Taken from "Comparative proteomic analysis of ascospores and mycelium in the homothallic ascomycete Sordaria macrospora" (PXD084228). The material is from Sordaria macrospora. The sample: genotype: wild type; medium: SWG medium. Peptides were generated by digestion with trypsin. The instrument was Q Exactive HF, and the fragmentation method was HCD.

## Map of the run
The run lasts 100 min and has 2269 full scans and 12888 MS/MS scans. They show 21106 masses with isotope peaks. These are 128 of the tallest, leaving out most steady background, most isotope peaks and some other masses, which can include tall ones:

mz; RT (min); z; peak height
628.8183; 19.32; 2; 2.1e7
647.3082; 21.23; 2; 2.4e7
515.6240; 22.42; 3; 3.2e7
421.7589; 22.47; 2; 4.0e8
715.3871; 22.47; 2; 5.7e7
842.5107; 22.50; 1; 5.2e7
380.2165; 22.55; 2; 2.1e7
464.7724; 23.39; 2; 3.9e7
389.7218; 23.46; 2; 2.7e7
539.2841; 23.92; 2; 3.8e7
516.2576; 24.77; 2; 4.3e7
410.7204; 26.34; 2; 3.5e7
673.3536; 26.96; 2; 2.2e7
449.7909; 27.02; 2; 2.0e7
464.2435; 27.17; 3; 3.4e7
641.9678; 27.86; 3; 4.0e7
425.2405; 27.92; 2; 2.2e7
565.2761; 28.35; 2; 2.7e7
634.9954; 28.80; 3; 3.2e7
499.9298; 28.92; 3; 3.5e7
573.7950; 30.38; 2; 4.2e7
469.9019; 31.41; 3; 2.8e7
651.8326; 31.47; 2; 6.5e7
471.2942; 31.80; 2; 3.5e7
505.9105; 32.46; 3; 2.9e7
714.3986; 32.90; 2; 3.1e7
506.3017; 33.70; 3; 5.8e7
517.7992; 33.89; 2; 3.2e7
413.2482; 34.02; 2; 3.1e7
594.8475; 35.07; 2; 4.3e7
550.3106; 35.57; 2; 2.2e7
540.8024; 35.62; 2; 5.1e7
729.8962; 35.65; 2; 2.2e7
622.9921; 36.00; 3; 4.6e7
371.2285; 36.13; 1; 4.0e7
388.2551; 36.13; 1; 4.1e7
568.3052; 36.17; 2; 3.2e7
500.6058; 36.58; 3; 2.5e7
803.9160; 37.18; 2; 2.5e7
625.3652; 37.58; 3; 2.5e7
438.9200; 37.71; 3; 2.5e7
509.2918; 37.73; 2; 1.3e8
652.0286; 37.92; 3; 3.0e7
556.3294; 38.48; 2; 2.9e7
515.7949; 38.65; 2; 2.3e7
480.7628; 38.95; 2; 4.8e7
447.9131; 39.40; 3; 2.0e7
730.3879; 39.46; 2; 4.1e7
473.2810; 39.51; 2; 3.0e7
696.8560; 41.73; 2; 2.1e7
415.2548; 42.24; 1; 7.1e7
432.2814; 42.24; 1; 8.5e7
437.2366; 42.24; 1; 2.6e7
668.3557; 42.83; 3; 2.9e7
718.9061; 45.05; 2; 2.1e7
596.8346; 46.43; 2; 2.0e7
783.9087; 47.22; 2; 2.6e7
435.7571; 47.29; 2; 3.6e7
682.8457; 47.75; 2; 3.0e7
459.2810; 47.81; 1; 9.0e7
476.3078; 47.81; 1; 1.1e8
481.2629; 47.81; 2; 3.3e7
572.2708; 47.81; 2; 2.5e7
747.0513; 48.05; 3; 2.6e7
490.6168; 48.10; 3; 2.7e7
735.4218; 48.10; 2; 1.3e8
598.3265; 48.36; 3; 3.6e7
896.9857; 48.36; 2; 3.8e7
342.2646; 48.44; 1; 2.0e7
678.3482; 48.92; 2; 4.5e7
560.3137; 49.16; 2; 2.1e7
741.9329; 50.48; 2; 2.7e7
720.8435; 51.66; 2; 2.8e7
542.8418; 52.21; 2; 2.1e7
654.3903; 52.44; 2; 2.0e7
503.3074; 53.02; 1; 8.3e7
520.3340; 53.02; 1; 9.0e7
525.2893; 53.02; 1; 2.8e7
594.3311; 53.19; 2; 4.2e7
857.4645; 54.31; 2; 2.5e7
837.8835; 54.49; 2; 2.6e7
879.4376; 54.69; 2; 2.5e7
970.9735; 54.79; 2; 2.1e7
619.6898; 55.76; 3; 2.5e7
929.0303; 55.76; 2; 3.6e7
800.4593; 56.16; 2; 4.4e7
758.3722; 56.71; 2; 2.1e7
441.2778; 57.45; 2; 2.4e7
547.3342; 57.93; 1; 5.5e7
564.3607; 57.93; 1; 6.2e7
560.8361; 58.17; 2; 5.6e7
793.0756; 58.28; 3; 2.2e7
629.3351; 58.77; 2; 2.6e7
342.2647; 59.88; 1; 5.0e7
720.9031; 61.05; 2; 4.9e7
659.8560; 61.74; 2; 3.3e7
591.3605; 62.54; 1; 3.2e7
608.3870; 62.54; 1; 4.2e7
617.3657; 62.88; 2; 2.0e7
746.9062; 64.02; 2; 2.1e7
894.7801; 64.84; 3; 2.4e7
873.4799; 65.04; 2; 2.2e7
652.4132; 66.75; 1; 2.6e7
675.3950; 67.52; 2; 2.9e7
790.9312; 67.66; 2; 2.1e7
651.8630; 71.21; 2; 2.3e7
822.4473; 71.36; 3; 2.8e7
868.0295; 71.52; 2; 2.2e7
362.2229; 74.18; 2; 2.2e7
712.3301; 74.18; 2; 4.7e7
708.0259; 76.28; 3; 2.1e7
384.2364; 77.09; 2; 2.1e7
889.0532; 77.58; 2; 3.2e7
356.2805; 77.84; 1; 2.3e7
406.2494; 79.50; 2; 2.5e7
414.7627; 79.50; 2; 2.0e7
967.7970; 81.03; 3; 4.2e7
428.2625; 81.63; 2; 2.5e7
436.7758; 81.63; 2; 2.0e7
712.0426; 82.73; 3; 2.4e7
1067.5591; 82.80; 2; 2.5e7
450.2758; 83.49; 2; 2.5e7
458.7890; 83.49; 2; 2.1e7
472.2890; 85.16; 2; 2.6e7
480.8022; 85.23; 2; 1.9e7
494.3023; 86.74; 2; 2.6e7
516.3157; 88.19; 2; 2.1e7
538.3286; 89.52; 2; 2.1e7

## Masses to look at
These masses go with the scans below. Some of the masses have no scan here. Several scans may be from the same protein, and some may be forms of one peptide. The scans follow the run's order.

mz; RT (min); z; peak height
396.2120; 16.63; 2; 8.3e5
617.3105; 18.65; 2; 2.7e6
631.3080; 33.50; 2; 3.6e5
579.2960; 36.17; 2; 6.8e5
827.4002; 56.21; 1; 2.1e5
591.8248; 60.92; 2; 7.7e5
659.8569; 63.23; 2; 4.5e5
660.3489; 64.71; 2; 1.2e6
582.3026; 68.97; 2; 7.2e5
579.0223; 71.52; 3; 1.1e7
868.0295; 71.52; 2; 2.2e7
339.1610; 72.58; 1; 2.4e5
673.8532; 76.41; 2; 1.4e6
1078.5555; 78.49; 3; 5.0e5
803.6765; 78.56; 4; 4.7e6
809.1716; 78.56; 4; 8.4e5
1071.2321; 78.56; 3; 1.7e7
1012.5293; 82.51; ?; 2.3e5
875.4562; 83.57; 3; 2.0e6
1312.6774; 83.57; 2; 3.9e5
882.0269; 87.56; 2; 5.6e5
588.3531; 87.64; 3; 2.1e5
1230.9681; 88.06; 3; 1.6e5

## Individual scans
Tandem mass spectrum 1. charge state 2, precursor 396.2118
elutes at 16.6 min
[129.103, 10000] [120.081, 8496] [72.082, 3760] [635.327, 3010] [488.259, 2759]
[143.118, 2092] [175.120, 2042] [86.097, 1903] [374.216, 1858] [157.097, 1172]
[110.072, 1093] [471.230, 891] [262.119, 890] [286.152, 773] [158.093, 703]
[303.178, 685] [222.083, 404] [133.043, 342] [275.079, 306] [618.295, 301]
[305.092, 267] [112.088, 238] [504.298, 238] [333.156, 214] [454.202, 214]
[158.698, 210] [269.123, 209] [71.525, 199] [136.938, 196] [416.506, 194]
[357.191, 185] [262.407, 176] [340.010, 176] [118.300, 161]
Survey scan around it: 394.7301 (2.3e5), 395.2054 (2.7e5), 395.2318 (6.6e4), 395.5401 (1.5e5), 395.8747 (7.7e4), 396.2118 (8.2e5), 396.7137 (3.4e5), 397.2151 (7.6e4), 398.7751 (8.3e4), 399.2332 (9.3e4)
Best candidate: GVFNAQR 99%
Protein: Malate dehydrogenase (SMACR_07106, A0A8S8ZPP0)
Labelled peaks:
175.120	y1
303.178	y2
374.216	y3
488.259	y4
635.327	y5
157.097	b2
158.093	y1-NH3
357.191	y3-NH3
618.295	y5-NH3
286.152	b3-H2O
471.230	b5-H2O
129.103	a2
262.119	int. FN
333.156	int. FNA
72.082	V immonium
112.088	R-NH3 immonium
120.081	F immonium

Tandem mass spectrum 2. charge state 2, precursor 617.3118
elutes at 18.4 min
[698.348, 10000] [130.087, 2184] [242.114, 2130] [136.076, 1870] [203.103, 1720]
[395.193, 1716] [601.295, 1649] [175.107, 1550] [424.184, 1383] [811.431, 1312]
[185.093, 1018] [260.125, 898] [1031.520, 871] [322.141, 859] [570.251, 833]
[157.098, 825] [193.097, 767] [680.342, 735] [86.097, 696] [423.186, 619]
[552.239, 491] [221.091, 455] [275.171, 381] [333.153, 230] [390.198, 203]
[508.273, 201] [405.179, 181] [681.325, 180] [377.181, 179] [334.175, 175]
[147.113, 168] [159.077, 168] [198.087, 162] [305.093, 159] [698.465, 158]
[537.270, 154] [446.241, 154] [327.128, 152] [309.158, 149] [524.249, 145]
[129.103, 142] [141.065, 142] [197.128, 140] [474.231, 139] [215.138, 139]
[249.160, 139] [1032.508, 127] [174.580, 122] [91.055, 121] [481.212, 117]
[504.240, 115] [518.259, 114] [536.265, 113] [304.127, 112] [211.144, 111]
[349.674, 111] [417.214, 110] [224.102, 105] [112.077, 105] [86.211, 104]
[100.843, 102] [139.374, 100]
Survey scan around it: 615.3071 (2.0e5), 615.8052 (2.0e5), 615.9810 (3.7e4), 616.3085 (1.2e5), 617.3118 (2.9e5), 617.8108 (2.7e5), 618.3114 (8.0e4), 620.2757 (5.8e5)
Best candidate: TTGYLPPNDGAK 99%
Protein: Malate dehydrogenase (SMACR_07106, A0A8S8ZPP0)
Labelled peaks:
147.113	y1
275.171	y3
390.198	y4
504.240	y5
601.295	y6
698.348	y7
349.674	y7 2+
811.431	y8
1031.520	y10
203.103	b2
260.125	b3
423.186	b4
536.265	b5
129.103	y1-H2O
130.087	y1-NH3
680.342	y7-H2O
681.325	y7-NH3
185.093	b2-H2O
242.114	b3-H2O
405.179	b4-H2O
518.259	b5-H2O
175.107	a2
395.193	a4
508.273	a5
141.065	int. TG-H2O
159.077	int. TG
193.097	int. GY-CO
211.144	int. LP
221.091	int. GY
304.127	int. TGY-H2O
309.158	int. PPN
322.141	int. TGY
327.128	int. PND
334.175	int. GYL
424.184	int. PPND
552.239	int. PPNDGA
86.097	L/I immonium
136.076	Y immonium

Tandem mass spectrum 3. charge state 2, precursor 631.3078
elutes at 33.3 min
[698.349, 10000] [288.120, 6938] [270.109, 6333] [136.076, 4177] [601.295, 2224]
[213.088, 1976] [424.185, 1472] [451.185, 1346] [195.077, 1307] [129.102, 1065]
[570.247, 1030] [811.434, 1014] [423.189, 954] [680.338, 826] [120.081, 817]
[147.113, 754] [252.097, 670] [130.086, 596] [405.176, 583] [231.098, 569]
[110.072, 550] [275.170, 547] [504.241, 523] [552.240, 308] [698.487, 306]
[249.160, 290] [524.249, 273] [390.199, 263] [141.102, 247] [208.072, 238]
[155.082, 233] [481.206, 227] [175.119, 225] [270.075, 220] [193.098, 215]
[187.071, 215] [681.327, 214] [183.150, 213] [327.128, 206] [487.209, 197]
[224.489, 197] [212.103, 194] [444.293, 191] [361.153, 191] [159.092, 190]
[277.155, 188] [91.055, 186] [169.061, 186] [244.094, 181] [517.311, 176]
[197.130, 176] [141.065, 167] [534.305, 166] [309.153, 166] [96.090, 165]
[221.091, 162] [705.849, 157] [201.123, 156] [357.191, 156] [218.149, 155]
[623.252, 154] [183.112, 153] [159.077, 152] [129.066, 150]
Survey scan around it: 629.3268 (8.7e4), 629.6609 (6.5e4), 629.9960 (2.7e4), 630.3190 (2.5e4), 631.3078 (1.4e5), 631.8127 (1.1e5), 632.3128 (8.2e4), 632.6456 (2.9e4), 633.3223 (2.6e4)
Against scan 2, the neutral mass is about 27.99 Da heavier. Recurring here: that scan's y1, y3, y4, y5, y6, y7 and y8. Shifted by that mass: scan 2's b2 to 231.098, b3 to 288.120, b4 to 451.185.
Best candidate: [+27.9949]-TTGYLPPNDGAK 90%
Protein: Malate dehydrogenase (SMACR_07106, A0A8S8ZPP0)
Labelled peaks:
147.113	y1
218.149	y2
275.170	y3
390.199	y4
504.241	y5
601.295	y6
698.349	y7
811.434	y8
231.098	b2
288.120	b3
451.185	b4
129.102	y1-H2O
130.086	y1-NH3
201.123	y2-NH3
680.338	y7-H2O
681.327	y7-NH3
213.088	b2-H2O
270.109	b3-H2O
423.189	a4
129.066	int. GA
141.065	int. TG-H2O
159.077	int. TG
193.098	int. GY-CO
212.103	int. PN
221.091	int. GY
244.094	int. DGA
249.160	int. YL-CO
277.155	int. YL
327.128	int. PND
424.185	int. PPND
481.206	int. PPNDG
552.240	int. PPNDGA
136.076	Y immonium

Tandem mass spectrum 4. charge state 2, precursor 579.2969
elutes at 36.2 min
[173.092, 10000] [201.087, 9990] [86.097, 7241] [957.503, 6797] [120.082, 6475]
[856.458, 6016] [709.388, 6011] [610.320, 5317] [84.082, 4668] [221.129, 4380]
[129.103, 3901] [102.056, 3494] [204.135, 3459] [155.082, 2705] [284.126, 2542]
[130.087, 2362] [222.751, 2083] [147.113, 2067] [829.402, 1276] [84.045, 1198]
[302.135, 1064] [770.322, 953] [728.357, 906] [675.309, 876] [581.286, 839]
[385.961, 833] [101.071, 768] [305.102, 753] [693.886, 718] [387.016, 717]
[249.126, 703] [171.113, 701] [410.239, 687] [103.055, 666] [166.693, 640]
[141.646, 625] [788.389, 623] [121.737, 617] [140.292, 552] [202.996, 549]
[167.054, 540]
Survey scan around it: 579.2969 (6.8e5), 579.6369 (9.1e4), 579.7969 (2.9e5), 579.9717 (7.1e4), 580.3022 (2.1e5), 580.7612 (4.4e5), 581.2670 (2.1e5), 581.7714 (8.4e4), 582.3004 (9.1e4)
Best candidate: AETFVAEIAGK and a sodium ion in place of a proton (+21.982 Da), position not fixed by the fragments 90%
Protein: Malate dehydrogenase (SMACR_07106, A0A8S8ZPP0)
Labelled peaks:
147.113	y1
204.135	y2
610.320	y6
709.388	y7
856.458	y8
957.503	y9
201.087	b2
302.135	b3
129.103	y1-H2O
130.087	y1-NH3
284.126	b3-H2O
173.092	a2
171.113	int. VA
221.129	int. TF-CO
249.126	int. TF
84.045	E-H2O immonium
84.082	K-NH3 immonium
86.097	L/I immonium
102.056	E immonium
120.082	F immonium

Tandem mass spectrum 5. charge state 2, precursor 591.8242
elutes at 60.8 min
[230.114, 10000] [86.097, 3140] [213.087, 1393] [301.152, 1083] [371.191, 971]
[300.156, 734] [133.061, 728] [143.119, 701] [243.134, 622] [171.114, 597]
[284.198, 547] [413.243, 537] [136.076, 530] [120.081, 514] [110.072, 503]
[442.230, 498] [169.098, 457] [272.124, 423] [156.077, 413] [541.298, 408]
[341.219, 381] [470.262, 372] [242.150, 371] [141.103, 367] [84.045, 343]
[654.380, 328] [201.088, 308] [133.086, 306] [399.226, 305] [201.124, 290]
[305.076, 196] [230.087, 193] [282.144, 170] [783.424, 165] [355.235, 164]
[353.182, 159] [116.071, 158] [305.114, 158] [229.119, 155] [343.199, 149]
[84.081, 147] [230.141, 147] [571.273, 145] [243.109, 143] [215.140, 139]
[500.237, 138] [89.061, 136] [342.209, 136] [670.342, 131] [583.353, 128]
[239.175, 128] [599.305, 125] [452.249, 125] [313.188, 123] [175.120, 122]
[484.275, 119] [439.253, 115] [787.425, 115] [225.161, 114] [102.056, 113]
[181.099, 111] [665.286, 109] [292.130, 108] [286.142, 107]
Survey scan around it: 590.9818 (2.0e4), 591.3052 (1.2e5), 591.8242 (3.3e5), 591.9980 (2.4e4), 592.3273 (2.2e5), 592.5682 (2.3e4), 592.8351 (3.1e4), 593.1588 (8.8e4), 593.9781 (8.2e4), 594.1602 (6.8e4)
Best candidate: GLIEVAAEVAPN 99%
Protein: Malate dehydrogenase (SMACR_07106, A0A8S8ZPP0)
Labelled peaks:
133.061	y1
230.114	y2
301.152	y3
171.114	b2
284.198	b3
413.243	b4
583.353	b6
654.380	b7
783.424	b8
213.087	y2-NH3
143.119	a2
141.103	int. AP-CO
169.098	int. AP
201.088	int. AE
201.124	int. EV-CO
215.140	int. IE-CO
229.119	int. EV
242.150	int. VAA
243.134	int. IE
272.124	int. AAE
282.144	int. EVA-H2O
300.156	int. EVA
371.191	int. EVAA
84.045	E-H2O immonium
86.097	L/I immonium
102.056	E immonium

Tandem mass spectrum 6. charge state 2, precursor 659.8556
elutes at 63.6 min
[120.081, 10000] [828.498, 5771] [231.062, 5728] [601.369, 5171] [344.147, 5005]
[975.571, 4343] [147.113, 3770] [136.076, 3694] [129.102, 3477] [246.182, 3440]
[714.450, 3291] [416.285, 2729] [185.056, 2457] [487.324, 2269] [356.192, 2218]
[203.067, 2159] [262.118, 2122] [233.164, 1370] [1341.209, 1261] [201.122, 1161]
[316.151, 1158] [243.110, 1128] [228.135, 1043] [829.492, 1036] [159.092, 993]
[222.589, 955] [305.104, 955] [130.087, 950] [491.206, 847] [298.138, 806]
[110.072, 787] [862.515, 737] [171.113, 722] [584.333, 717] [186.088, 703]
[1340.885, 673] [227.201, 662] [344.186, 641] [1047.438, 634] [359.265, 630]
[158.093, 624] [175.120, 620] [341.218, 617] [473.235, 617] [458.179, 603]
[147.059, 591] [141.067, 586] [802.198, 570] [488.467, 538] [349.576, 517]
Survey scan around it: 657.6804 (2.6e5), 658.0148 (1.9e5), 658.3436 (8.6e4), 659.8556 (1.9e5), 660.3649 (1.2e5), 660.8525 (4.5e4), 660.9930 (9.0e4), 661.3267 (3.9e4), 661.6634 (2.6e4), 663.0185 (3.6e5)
Best candidate: DDLFNINAGIVK 99%
Protein: Malate dehydrogenase (SMACR_07106, A0A8S8ZPP0)
Labelled peaks:
147.113	y1
246.182	y2
359.265	y3
416.285	y4
487.324	y5
601.369	y6
714.450	y7
828.498	y8
975.571	y9
231.062	b2
344.147	b3
491.206	b4
129.102	y1-H2O
130.087	y1-NH3
584.333	y6-NH3
203.067	a2
316.151	a3
158.093	int. NA-CO
171.113	int. GI
186.088	int. NA
228.135	int. NI
243.110	int. NAG
262.118	int. FN
341.218	int. AGIV
356.192	int. INAG
120.081	F immonium

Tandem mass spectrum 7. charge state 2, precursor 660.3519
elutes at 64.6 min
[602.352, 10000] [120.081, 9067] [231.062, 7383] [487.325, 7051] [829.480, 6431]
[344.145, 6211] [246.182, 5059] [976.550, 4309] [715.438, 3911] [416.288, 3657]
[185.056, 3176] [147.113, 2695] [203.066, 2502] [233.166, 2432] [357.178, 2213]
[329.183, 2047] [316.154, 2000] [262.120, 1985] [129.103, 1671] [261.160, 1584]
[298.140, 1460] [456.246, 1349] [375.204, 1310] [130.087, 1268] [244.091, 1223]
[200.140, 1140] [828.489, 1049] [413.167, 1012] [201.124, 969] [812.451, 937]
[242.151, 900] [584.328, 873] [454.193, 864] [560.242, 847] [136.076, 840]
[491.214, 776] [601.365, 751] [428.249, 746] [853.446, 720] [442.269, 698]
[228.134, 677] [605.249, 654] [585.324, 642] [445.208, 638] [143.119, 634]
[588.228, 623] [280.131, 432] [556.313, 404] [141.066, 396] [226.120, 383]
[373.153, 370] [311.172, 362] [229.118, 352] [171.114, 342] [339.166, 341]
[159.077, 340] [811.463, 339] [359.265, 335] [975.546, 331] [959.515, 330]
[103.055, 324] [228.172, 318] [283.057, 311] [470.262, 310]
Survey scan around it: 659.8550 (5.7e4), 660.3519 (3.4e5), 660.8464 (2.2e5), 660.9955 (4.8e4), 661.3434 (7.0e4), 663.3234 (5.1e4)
Compared with scan 6, this peptide measures about 0.99 Da heavier. Recurring here: scan 6's b2, b3, b4, y1, y2, y3, y4 and y5. Moved by the same mass: that scan's y6 to 602.352, y7 to 715.438, y8 to 829.480, y9 to 976.550.
Best candidate: DDLFNIN[+0.9840]AGIVK 99%
Protein: Malate dehydrogenase (SMACR_07106, A0A8S8ZPP0)
Labelled peaks:
147.113	y1
246.182	y2
359.265	y3
416.288	y4
487.325	y5
602.352	y6
715.438	y7
829.480	y8
976.550	y9
231.062	b2
344.145	b3
491.214	b4
129.103	y1-H2O
130.087	y1-NH3
228.172	y2-H2O
585.324	y6-NH3
812.451	y8-NH3
959.515	y9-NH3
588.228	b5-NH3
203.066	a2
316.154	a3
143.119	int. GI-CO
171.114	int. GI
200.140	int. NI-CO
201.124	int. DL-CO
228.134	int. NI
229.118	int. DL
233.166	int. LF-CO
242.151	int. AGI
244.091	int. N[+0.9840]AG
261.160	int. LF
262.120	int. FN
357.178	int. IN[+0.9840]AG
375.204	int. LFN
120.081	F immonium

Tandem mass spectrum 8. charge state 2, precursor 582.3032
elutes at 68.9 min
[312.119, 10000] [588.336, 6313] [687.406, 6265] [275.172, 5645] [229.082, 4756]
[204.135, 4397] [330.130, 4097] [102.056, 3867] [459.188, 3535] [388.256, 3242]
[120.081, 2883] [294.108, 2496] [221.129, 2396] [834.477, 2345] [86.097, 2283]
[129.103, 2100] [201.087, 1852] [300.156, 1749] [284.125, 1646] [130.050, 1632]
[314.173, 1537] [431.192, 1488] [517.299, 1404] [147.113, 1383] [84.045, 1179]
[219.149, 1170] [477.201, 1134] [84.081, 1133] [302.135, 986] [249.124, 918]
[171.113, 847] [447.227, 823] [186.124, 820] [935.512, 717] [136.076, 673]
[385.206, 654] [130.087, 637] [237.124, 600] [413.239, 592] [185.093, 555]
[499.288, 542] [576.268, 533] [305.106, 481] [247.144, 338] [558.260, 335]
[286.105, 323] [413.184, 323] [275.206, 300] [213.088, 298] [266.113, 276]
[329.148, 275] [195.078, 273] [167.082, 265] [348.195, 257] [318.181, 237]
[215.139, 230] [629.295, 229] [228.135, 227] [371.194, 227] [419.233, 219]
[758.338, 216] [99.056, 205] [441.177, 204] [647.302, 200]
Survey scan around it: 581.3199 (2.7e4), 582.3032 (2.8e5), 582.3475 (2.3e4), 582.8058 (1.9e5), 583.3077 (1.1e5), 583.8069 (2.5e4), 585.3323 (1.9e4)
Best candidate: [+27.9949]-AETFVAEIAGK 90%
Protein: Malate dehydrogenase (SMACR_07106, A0A8S8ZPP0)
Labelled peaks:
147.113	y1
204.135	y2
275.172	y3
388.256	y4
517.299	y5
588.336	y6
687.406	y7
834.477	y8
229.082	b2
330.130	b3
477.201	b4
576.268	b5
647.302	b6
129.103	y1-H2O
130.087	y1-NH3
186.124	y2-H2O
499.288	y5-H2O
312.119	b3-H2O
459.188	b4-H2O
558.260	b5-H2O
629.295	b6-H2O
758.338	b7-H2O
201.087	a2
302.135	a3
171.113	int. VA
219.149	int. FV-CO
221.129	int. TF-CO
247.144	int. FV
249.124	int. TF
300.156	int. VAE
314.173	int. AEI
318.181	int. FVA
348.195	int. TFV
371.194	int. EIAG
385.206	int. AEIA
413.239	int. VAEI
419.233	int. TFVA
447.227	int. FVAE
84.045	E-H2O immonium
84.081	K-NH3 immonium
86.097	L/I immonium
102.056	E immonium
120.081	F immonium

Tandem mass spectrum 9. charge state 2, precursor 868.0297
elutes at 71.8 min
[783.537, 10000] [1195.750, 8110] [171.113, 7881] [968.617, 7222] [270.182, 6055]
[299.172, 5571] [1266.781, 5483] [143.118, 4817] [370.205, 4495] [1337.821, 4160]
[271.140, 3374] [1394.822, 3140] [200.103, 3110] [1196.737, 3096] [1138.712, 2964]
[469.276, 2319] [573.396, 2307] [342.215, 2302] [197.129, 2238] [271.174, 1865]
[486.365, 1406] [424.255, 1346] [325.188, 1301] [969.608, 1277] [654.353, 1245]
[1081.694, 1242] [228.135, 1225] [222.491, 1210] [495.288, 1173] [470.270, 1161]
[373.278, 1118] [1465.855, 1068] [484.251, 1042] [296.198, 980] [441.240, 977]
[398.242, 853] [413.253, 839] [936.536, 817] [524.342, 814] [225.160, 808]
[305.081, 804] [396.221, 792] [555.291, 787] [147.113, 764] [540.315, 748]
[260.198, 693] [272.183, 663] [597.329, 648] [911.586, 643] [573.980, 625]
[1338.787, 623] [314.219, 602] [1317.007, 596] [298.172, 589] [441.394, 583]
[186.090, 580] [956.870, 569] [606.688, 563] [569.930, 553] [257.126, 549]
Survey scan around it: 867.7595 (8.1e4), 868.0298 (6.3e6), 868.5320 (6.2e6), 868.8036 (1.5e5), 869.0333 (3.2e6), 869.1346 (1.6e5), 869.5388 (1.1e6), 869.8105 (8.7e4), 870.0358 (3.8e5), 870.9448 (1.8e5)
Best candidate: AVVAGAAGGIGQPLSLLLK 99%
Protein: Malate dehydrogenase (SMACR_07106, A0A8S8ZPP0)
Labelled peaks:
147.113	y1
260.198	y2
373.278	y3
486.365	y4
573.396	y5
783.537	y7
911.586	y8
968.617	y9
1081.694	y10
1138.712	y11
1195.750	y12
1266.781	y13
1337.821	y14
1394.822	y15
1465.855	y16
171.113	b2
270.182	b3
398.242	b5
469.276	b6
540.315	b7
597.329	b8
654.353	b9
143.118	a2
200.103	int. AGA
228.135	int. VAG
257.126	int. GAAG
271.140	int. AGAA
299.172	int. IGQ
396.221	int. IGQP
524.342	int. PLSLL

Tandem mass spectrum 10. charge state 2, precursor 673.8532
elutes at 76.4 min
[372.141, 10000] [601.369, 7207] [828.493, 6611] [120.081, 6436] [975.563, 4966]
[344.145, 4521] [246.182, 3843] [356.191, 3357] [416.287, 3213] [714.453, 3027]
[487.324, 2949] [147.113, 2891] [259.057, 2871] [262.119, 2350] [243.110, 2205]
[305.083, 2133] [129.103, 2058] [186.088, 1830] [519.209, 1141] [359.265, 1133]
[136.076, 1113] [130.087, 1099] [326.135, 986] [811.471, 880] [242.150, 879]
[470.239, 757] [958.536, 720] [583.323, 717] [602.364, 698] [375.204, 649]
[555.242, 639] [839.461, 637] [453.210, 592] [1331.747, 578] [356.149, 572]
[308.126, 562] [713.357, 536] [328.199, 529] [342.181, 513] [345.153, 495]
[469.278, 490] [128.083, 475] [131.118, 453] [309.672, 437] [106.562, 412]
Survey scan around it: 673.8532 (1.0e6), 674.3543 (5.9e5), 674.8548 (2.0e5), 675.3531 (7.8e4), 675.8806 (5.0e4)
Against scan 6, the neutral mass is about 28.00 Da heavier. Recurring here: scan 6's y2, y3, y4, y5, y6, y7, y8 and y9. Shifted by that mass: scan 6's b2 to 259.057, b3 to 372.141, b4 to 519.209.
Best candidate: [+27.9949]-DDLFNINAGIVK 90%
Protein: Malate dehydrogenase (SMACR_07106, A0A8S8ZPP0)
Labelled peaks:
147.113	y1
246.182	y2
359.265	y3
416.287	y4
487.324	y5
601.369	y6
714.453	y7
828.493	y8
975.563	y9
259.057	b2
372.141	b3
519.209	b4
129.103	y1-H2O
130.087	y1-NH3
811.471	y8-NH3
958.536	y9-NH3
344.145	a3
186.088	int. NA
242.150	int. AGI
243.110	int. NAG
262.119	int. FN
342.181	int. NIN
356.191	int. INAG
375.204	int. LFN
120.081	F immonium

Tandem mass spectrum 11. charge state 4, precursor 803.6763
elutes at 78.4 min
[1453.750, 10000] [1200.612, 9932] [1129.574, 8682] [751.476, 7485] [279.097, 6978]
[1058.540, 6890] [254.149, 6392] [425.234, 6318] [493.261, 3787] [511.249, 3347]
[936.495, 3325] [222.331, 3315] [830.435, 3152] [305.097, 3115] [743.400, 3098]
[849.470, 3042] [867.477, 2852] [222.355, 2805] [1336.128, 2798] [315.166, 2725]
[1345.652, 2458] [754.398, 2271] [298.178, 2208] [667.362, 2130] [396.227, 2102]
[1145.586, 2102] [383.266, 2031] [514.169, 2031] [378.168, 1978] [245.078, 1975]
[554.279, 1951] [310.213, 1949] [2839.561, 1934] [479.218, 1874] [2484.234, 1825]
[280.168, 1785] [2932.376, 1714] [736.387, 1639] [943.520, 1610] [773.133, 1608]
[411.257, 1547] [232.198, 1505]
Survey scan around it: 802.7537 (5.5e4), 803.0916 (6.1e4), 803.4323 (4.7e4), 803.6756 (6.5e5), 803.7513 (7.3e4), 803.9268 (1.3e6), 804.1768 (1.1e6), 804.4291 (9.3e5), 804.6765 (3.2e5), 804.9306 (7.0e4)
Best candidate: LSPLVDELSLYDVVNTPGVAADLSHISSTAK 90%
Protein: Malate dehydrogenase (SMACR_07106, A0A8S8ZPP0)
Labelled peaks:
493.261	y5
743.400	y7
830.435	y8
943.520	y9
1058.540	y10
1129.574	y11
1200.612	y12
1453.750	y15
298.178	b3
411.257	b4
754.398	b7
867.477	b8
280.168	b3-H2O
736.387	b7-H2O
849.470	b8-H2O
936.495	b9-H2O
383.266	a4
254.149	int. PGV
279.097	int. YD
310.213	int. PLV
315.166	int. VNT
425.234	int. PLVD
511.249	int. PGVAAD
554.279	int. PLVDE
667.362	int. PLVDEL

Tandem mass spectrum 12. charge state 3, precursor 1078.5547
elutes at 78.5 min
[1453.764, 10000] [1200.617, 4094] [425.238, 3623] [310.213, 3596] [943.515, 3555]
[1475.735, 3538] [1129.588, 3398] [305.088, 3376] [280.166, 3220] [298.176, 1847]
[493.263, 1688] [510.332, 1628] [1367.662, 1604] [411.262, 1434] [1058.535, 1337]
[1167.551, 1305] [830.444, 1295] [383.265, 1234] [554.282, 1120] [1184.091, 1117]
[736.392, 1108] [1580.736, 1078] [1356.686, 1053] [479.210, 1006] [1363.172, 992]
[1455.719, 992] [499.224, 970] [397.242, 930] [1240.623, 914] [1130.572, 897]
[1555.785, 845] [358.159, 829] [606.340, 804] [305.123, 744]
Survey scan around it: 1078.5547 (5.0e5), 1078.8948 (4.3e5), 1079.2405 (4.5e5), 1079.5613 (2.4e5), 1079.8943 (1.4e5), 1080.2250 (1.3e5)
Compared with scan 11, the neutral mass is about 21.97 Da heavier. Shared peaks include scan 11's b4, y5, y8, y9, y10, y11, y12 and y15.
Best candidate: LSPLVDELSLYDVVNTPGVAADLSHISSTAK with a sodium ion in place of a proton (+21.982 Da); the site is not settled 90%
Protein: Malate dehydrogenase (SMACR_07106, A0A8S8ZPP0)
Labelled peaks:
493.263	y5
606.340	y6
830.444	y8
943.515	y9
1058.535	y10
1129.588	y11
1200.617	y12
1356.686	y14
1453.764	y15
1184.091	y23 2+
1240.623	y24 2+
298.176	b3
411.262	b4
510.332	b5
1367.662	b12
280.166	b3-H2O
736.392	b7-H2O
383.265	a4
310.213	int. PLV
358.159	int. DEL
397.242	int. SPLV
425.238	int. PLVD
554.282	int. PLVDE

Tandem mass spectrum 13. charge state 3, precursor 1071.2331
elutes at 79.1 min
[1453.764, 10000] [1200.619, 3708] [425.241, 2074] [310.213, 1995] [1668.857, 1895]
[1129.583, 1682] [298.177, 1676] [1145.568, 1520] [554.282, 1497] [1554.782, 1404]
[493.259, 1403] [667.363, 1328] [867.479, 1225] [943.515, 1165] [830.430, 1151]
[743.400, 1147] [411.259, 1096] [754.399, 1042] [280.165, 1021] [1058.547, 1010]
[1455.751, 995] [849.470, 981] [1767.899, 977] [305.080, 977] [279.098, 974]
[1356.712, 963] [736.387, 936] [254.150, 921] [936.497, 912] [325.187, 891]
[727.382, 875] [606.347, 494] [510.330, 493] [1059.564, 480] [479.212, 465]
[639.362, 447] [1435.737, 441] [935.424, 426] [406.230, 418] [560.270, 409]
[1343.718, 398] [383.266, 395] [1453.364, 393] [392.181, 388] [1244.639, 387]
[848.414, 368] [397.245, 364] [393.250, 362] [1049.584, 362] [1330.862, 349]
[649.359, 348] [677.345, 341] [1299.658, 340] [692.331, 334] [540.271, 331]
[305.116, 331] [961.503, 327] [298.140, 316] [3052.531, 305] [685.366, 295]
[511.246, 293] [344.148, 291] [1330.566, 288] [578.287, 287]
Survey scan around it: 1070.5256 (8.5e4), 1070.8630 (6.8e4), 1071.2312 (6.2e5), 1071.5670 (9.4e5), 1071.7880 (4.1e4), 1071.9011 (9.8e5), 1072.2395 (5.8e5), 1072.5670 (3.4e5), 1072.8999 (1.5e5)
Same neutral mass as scan 11, at another charge. Recurring here: scan 11's y5, y7, y8, y9, y10, y11, y12 and y15.
Best candidate: LSPLVDELSLYDVVNTPGVAADLSHISSTAK 99%
Protein: Malate dehydrogenase (SMACR_07106, A0A8S8ZPP0)
Labelled peaks:
406.230	y4
493.259	y5
606.347	y6
743.400	y7
830.430	y8
943.515	y9
1058.547	y10
1129.583	y11
1200.619	y12
1356.712	y14
1453.764	y15
727.382	y15 2+
1554.782	y16
1668.857	y17
1767.899	y18
298.177	b3
411.259	b4
510.330	b5
754.399	b7
867.479	b8
1435.737	y15-H2O
280.165	b3-H2O
393.250	b4-H2O
736.387	b7-H2O
849.470	b8-H2O
936.497	b9-H2O
1049.584	b10-H2O
383.266	a4
254.150	int. PGV
279.098	int. YD
310.213	int. PLV
325.187	int. PGVA
392.181	int. LYD
397.245	int. SPLV
425.241	int. PLVD
479.212	int. SLYD
554.282	int. PLVDE
667.363	int. PLVDEL

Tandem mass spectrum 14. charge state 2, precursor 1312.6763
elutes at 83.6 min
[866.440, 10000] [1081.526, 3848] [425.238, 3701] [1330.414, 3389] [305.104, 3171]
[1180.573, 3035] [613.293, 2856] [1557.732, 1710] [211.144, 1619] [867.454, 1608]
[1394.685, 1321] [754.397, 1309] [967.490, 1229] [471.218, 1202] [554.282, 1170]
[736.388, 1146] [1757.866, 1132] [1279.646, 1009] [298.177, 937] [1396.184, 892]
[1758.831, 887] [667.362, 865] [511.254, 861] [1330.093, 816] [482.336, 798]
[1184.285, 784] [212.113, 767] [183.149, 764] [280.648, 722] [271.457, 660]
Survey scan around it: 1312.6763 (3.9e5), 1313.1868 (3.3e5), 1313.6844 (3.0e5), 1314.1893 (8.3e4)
Against scan 13, the neutral mass is about 587.34 Da lighter. Recurring here: that scan's b3 and b7. Moved by the same mass: scan 13's y10 to 471.218 (y4 here), y12 to 613.293 (y6 here), y15 to 866.440 (y9 here), y17 to 1081.526 (y11 here), y18 to 1180.573 (y12 here).
Best candidate: LSPLVDELSLYDVVNTPGVAADLSH 99%
Protein: Malate dehydrogenase (SMACR_07106, A0A8S8ZPP0)
Labelled peaks:
471.218	y4
613.293	y6
866.440	y9
967.490	y10
1081.526	y11
1180.573	y12
1279.646	y13
1394.685	y14
1557.732	y15
1757.866	y17
298.177	b3
754.397	b7
736.388	b7-H2O
183.149	int. PL-CO
211.144	int. PL
425.238	int. PLVD
511.254	int. PGVAAD
554.282	int. PLVDE
667.362	int. PLVDEL

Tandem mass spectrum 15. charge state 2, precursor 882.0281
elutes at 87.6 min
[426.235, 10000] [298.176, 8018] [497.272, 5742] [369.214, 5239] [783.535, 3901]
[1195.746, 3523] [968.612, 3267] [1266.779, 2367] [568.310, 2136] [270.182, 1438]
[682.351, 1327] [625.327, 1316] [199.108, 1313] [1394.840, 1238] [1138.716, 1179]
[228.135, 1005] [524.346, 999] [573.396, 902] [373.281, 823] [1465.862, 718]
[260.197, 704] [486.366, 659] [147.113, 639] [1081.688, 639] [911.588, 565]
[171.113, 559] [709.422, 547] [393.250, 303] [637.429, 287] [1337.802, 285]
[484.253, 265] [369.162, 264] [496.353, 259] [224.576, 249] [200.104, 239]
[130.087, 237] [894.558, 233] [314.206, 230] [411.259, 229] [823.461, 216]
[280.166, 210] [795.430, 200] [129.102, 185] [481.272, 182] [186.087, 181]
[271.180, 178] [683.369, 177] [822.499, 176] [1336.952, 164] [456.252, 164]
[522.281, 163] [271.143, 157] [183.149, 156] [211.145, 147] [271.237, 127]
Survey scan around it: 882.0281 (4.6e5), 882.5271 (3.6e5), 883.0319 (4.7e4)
Relative to scan 9, the neutral mass is about 28.00 Da heavier. Recurring here: that scan's y9, y10, y11, y12, y13, y14, y15 and y16. Shifted by that mass: that scan's b2 to 199.108, b3 to 298.176, b5 to 426.235, b6 to 497.272, b7 to 568.310.
Best candidate: [+27.9949]-AVVAGAAGGIGQPLSLLLK 90%
Protein: Malate dehydrogenase (SMACR_07106, A0A8S8ZPP0)
Labelled peaks:
147.113	y1
260.197	y2
373.281	y3
486.366	y4
573.396	y5
783.535	y7
911.588	y8
968.612	y9
1081.688	y10
1138.716	y11
1195.746	y12
1266.779	y13
1337.802	y14
1394.840	y15
1465.862	y16
199.108	b2
298.176	b3
369.214	b4
426.235	b5
497.272	b6
568.310	b7
625.327	b8
682.351	b9
795.430	b10
129.102	y1-H2O
130.087	y1-NH3
894.558	y8-NH3
280.166	b3-H2O
171.113	a2
270.182	a3
183.149	int. PL-CO
186.087	int. GQ
200.104	int. AGA
211.145	int. PL
228.135	int. VAG
314.206	int. LSL
411.259	int. PLSL
524.346	int. PLSLL
637.429	int. PLSLLL

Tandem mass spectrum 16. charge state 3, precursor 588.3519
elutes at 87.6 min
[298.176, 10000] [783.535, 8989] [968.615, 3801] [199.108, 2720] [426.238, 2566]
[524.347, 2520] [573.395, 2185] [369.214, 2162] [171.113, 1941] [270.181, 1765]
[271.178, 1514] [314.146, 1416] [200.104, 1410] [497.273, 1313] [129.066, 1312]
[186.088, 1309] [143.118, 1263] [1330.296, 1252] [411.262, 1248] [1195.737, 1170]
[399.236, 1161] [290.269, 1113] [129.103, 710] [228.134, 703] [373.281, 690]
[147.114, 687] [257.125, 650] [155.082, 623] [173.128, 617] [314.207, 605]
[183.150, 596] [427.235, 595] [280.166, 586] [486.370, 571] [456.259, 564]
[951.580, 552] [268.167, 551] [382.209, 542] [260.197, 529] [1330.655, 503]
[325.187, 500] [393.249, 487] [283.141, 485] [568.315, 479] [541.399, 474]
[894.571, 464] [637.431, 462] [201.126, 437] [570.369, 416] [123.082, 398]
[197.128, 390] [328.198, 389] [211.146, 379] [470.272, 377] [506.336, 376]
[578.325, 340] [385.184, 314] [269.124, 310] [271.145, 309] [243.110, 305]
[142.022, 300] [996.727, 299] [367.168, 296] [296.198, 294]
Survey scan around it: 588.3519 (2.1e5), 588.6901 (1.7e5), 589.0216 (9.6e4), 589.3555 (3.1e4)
The same neutral mass as scan 15, in a different charge state and at about the same time. Shared peaks include scan 15's y1, y2, y3, y4, y5, y7, y9 and y12.
Best candidate: [+27.9949]-AVVAGAAGGIGQPLSLLLK 90%
Protein: Malate dehydrogenase (SMACR_07106, A0A8S8ZPP0)
Labelled peaks:
147.114	y1
260.197	y2
373.281	y3
486.370	y4
573.395	y5
783.535	y7
968.615	y9
1195.737	y12
199.108	b2
298.176	b3
369.214	b4
426.238	b5
497.273	b6
568.315	b7
129.103	y1-H2O
894.571	y8-NH3
951.580	y9-NH3
280.166	b3-H2O
171.113	a2
270.181	a3
129.066	int. AG
183.150	int. PL-CO
186.088	int. GQ
200.104	int. AGA
211.146	int. PL
228.134	int. VAG
257.125	int. GAAG
283.141	int. GQP
296.198	int. LSL-H2O
314.207	int. LSL
411.262	int. PLSL
524.347	int. PLSLL
637.431	int. PLSLLL

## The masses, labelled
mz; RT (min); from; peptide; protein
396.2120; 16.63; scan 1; GVFNAQR; Malate dehydrogenase (A0A8S8ZPP0)
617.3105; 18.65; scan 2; TTGYLPPNDGAK; Malate dehydrogenase (A0A8S8ZPP0)
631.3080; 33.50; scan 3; [+27.9949]-TTGYLPPNDGAK; Malate dehydrogenase (A0A8S8ZPP0)
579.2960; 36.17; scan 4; AETFVAEIAGK with a sodium ion in place of a proton (+21.982 Da) (unlocalised); Malate dehydrogenase (A0A8S8ZPP0)
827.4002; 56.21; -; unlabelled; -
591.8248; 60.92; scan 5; GLIEVAAEVAPN; Malate dehydrogenase (A0A8S8ZPP0)
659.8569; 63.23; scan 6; DDLFNINAGIVK; Malate dehydrogenase (A0A8S8ZPP0)
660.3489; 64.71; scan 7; DDLFNIN[+0.9840]AGIVK; Malate dehydrogenase (A0A8S8ZPP0)
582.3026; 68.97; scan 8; [+27.9949]-AETFVAEIAGK; Malate dehydrogenase (A0A8S8ZPP0)
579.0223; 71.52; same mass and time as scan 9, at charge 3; AVVAGAAGGIGQPLSLLLK; Malate dehydrogenase (A0A8S8ZPP0)
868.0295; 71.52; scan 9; AVVAGAAGGIGQPLSLLLK; Malate dehydrogenase (A0A8S8ZPP0)
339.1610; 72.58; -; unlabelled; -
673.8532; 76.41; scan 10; [+27.9949]-DDLFNINAGIVK; Malate dehydrogenase (A0A8S8ZPP0)
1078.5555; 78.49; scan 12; LSPLVDELSLYDVVNTPGVAADLSHISSTAK with a sodium ion in place of a proton (+21.982 Da) (unlocalised); Malate dehydrogenase (A0A8S8ZPP0)
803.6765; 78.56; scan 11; LSPLVDELSLYDVVNTPGVAADLSHISSTAK; Malate dehydrogenase (A0A8S8ZPP0)
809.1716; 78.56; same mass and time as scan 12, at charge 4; LSPLVDELSLYDVVNTPGVAADLSHISSTAK + a sodium ion in place of a proton (+21.982 Da) (site open); Malate dehydrogenase (A0A8S8ZPP0)
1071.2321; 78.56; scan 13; LSPLVDELSLYDVVNTPGVAADLSHISSTAK; Malate dehydrogenase (A0A8S8ZPP0)
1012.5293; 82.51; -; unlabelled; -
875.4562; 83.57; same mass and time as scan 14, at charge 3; LSPLVDELSLYDVVNTPGVAADLSH; Malate dehydrogenase (A0A8S8ZPP0)
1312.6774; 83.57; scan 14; LSPLVDELSLYDVVNTPGVAADLSH; Malate dehydrogenase (A0A8S8ZPP0)
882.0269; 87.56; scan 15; [+27.9949]-AVVAGAAGGIGQPLSLLLK; Malate dehydrogenase (A0A8S8ZPP0)
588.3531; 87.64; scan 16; [+27.9949]-AVVAGAAGGIGQPLSLLLK; Malate dehydrogenase (A0A8S8ZPP0)
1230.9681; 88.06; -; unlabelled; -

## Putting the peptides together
- Scans 1, 2, 3, 4, 5, 6, 7, 8, 9, 10, 11, 12, 13, 14, 15 and 16: 8 peptides of Malate dehydrogenase (SMACR_07106, A0A8S8ZPP0). These scans cover residues 4-65, 89-112, 137-143 and 155-165 of its 331 residues.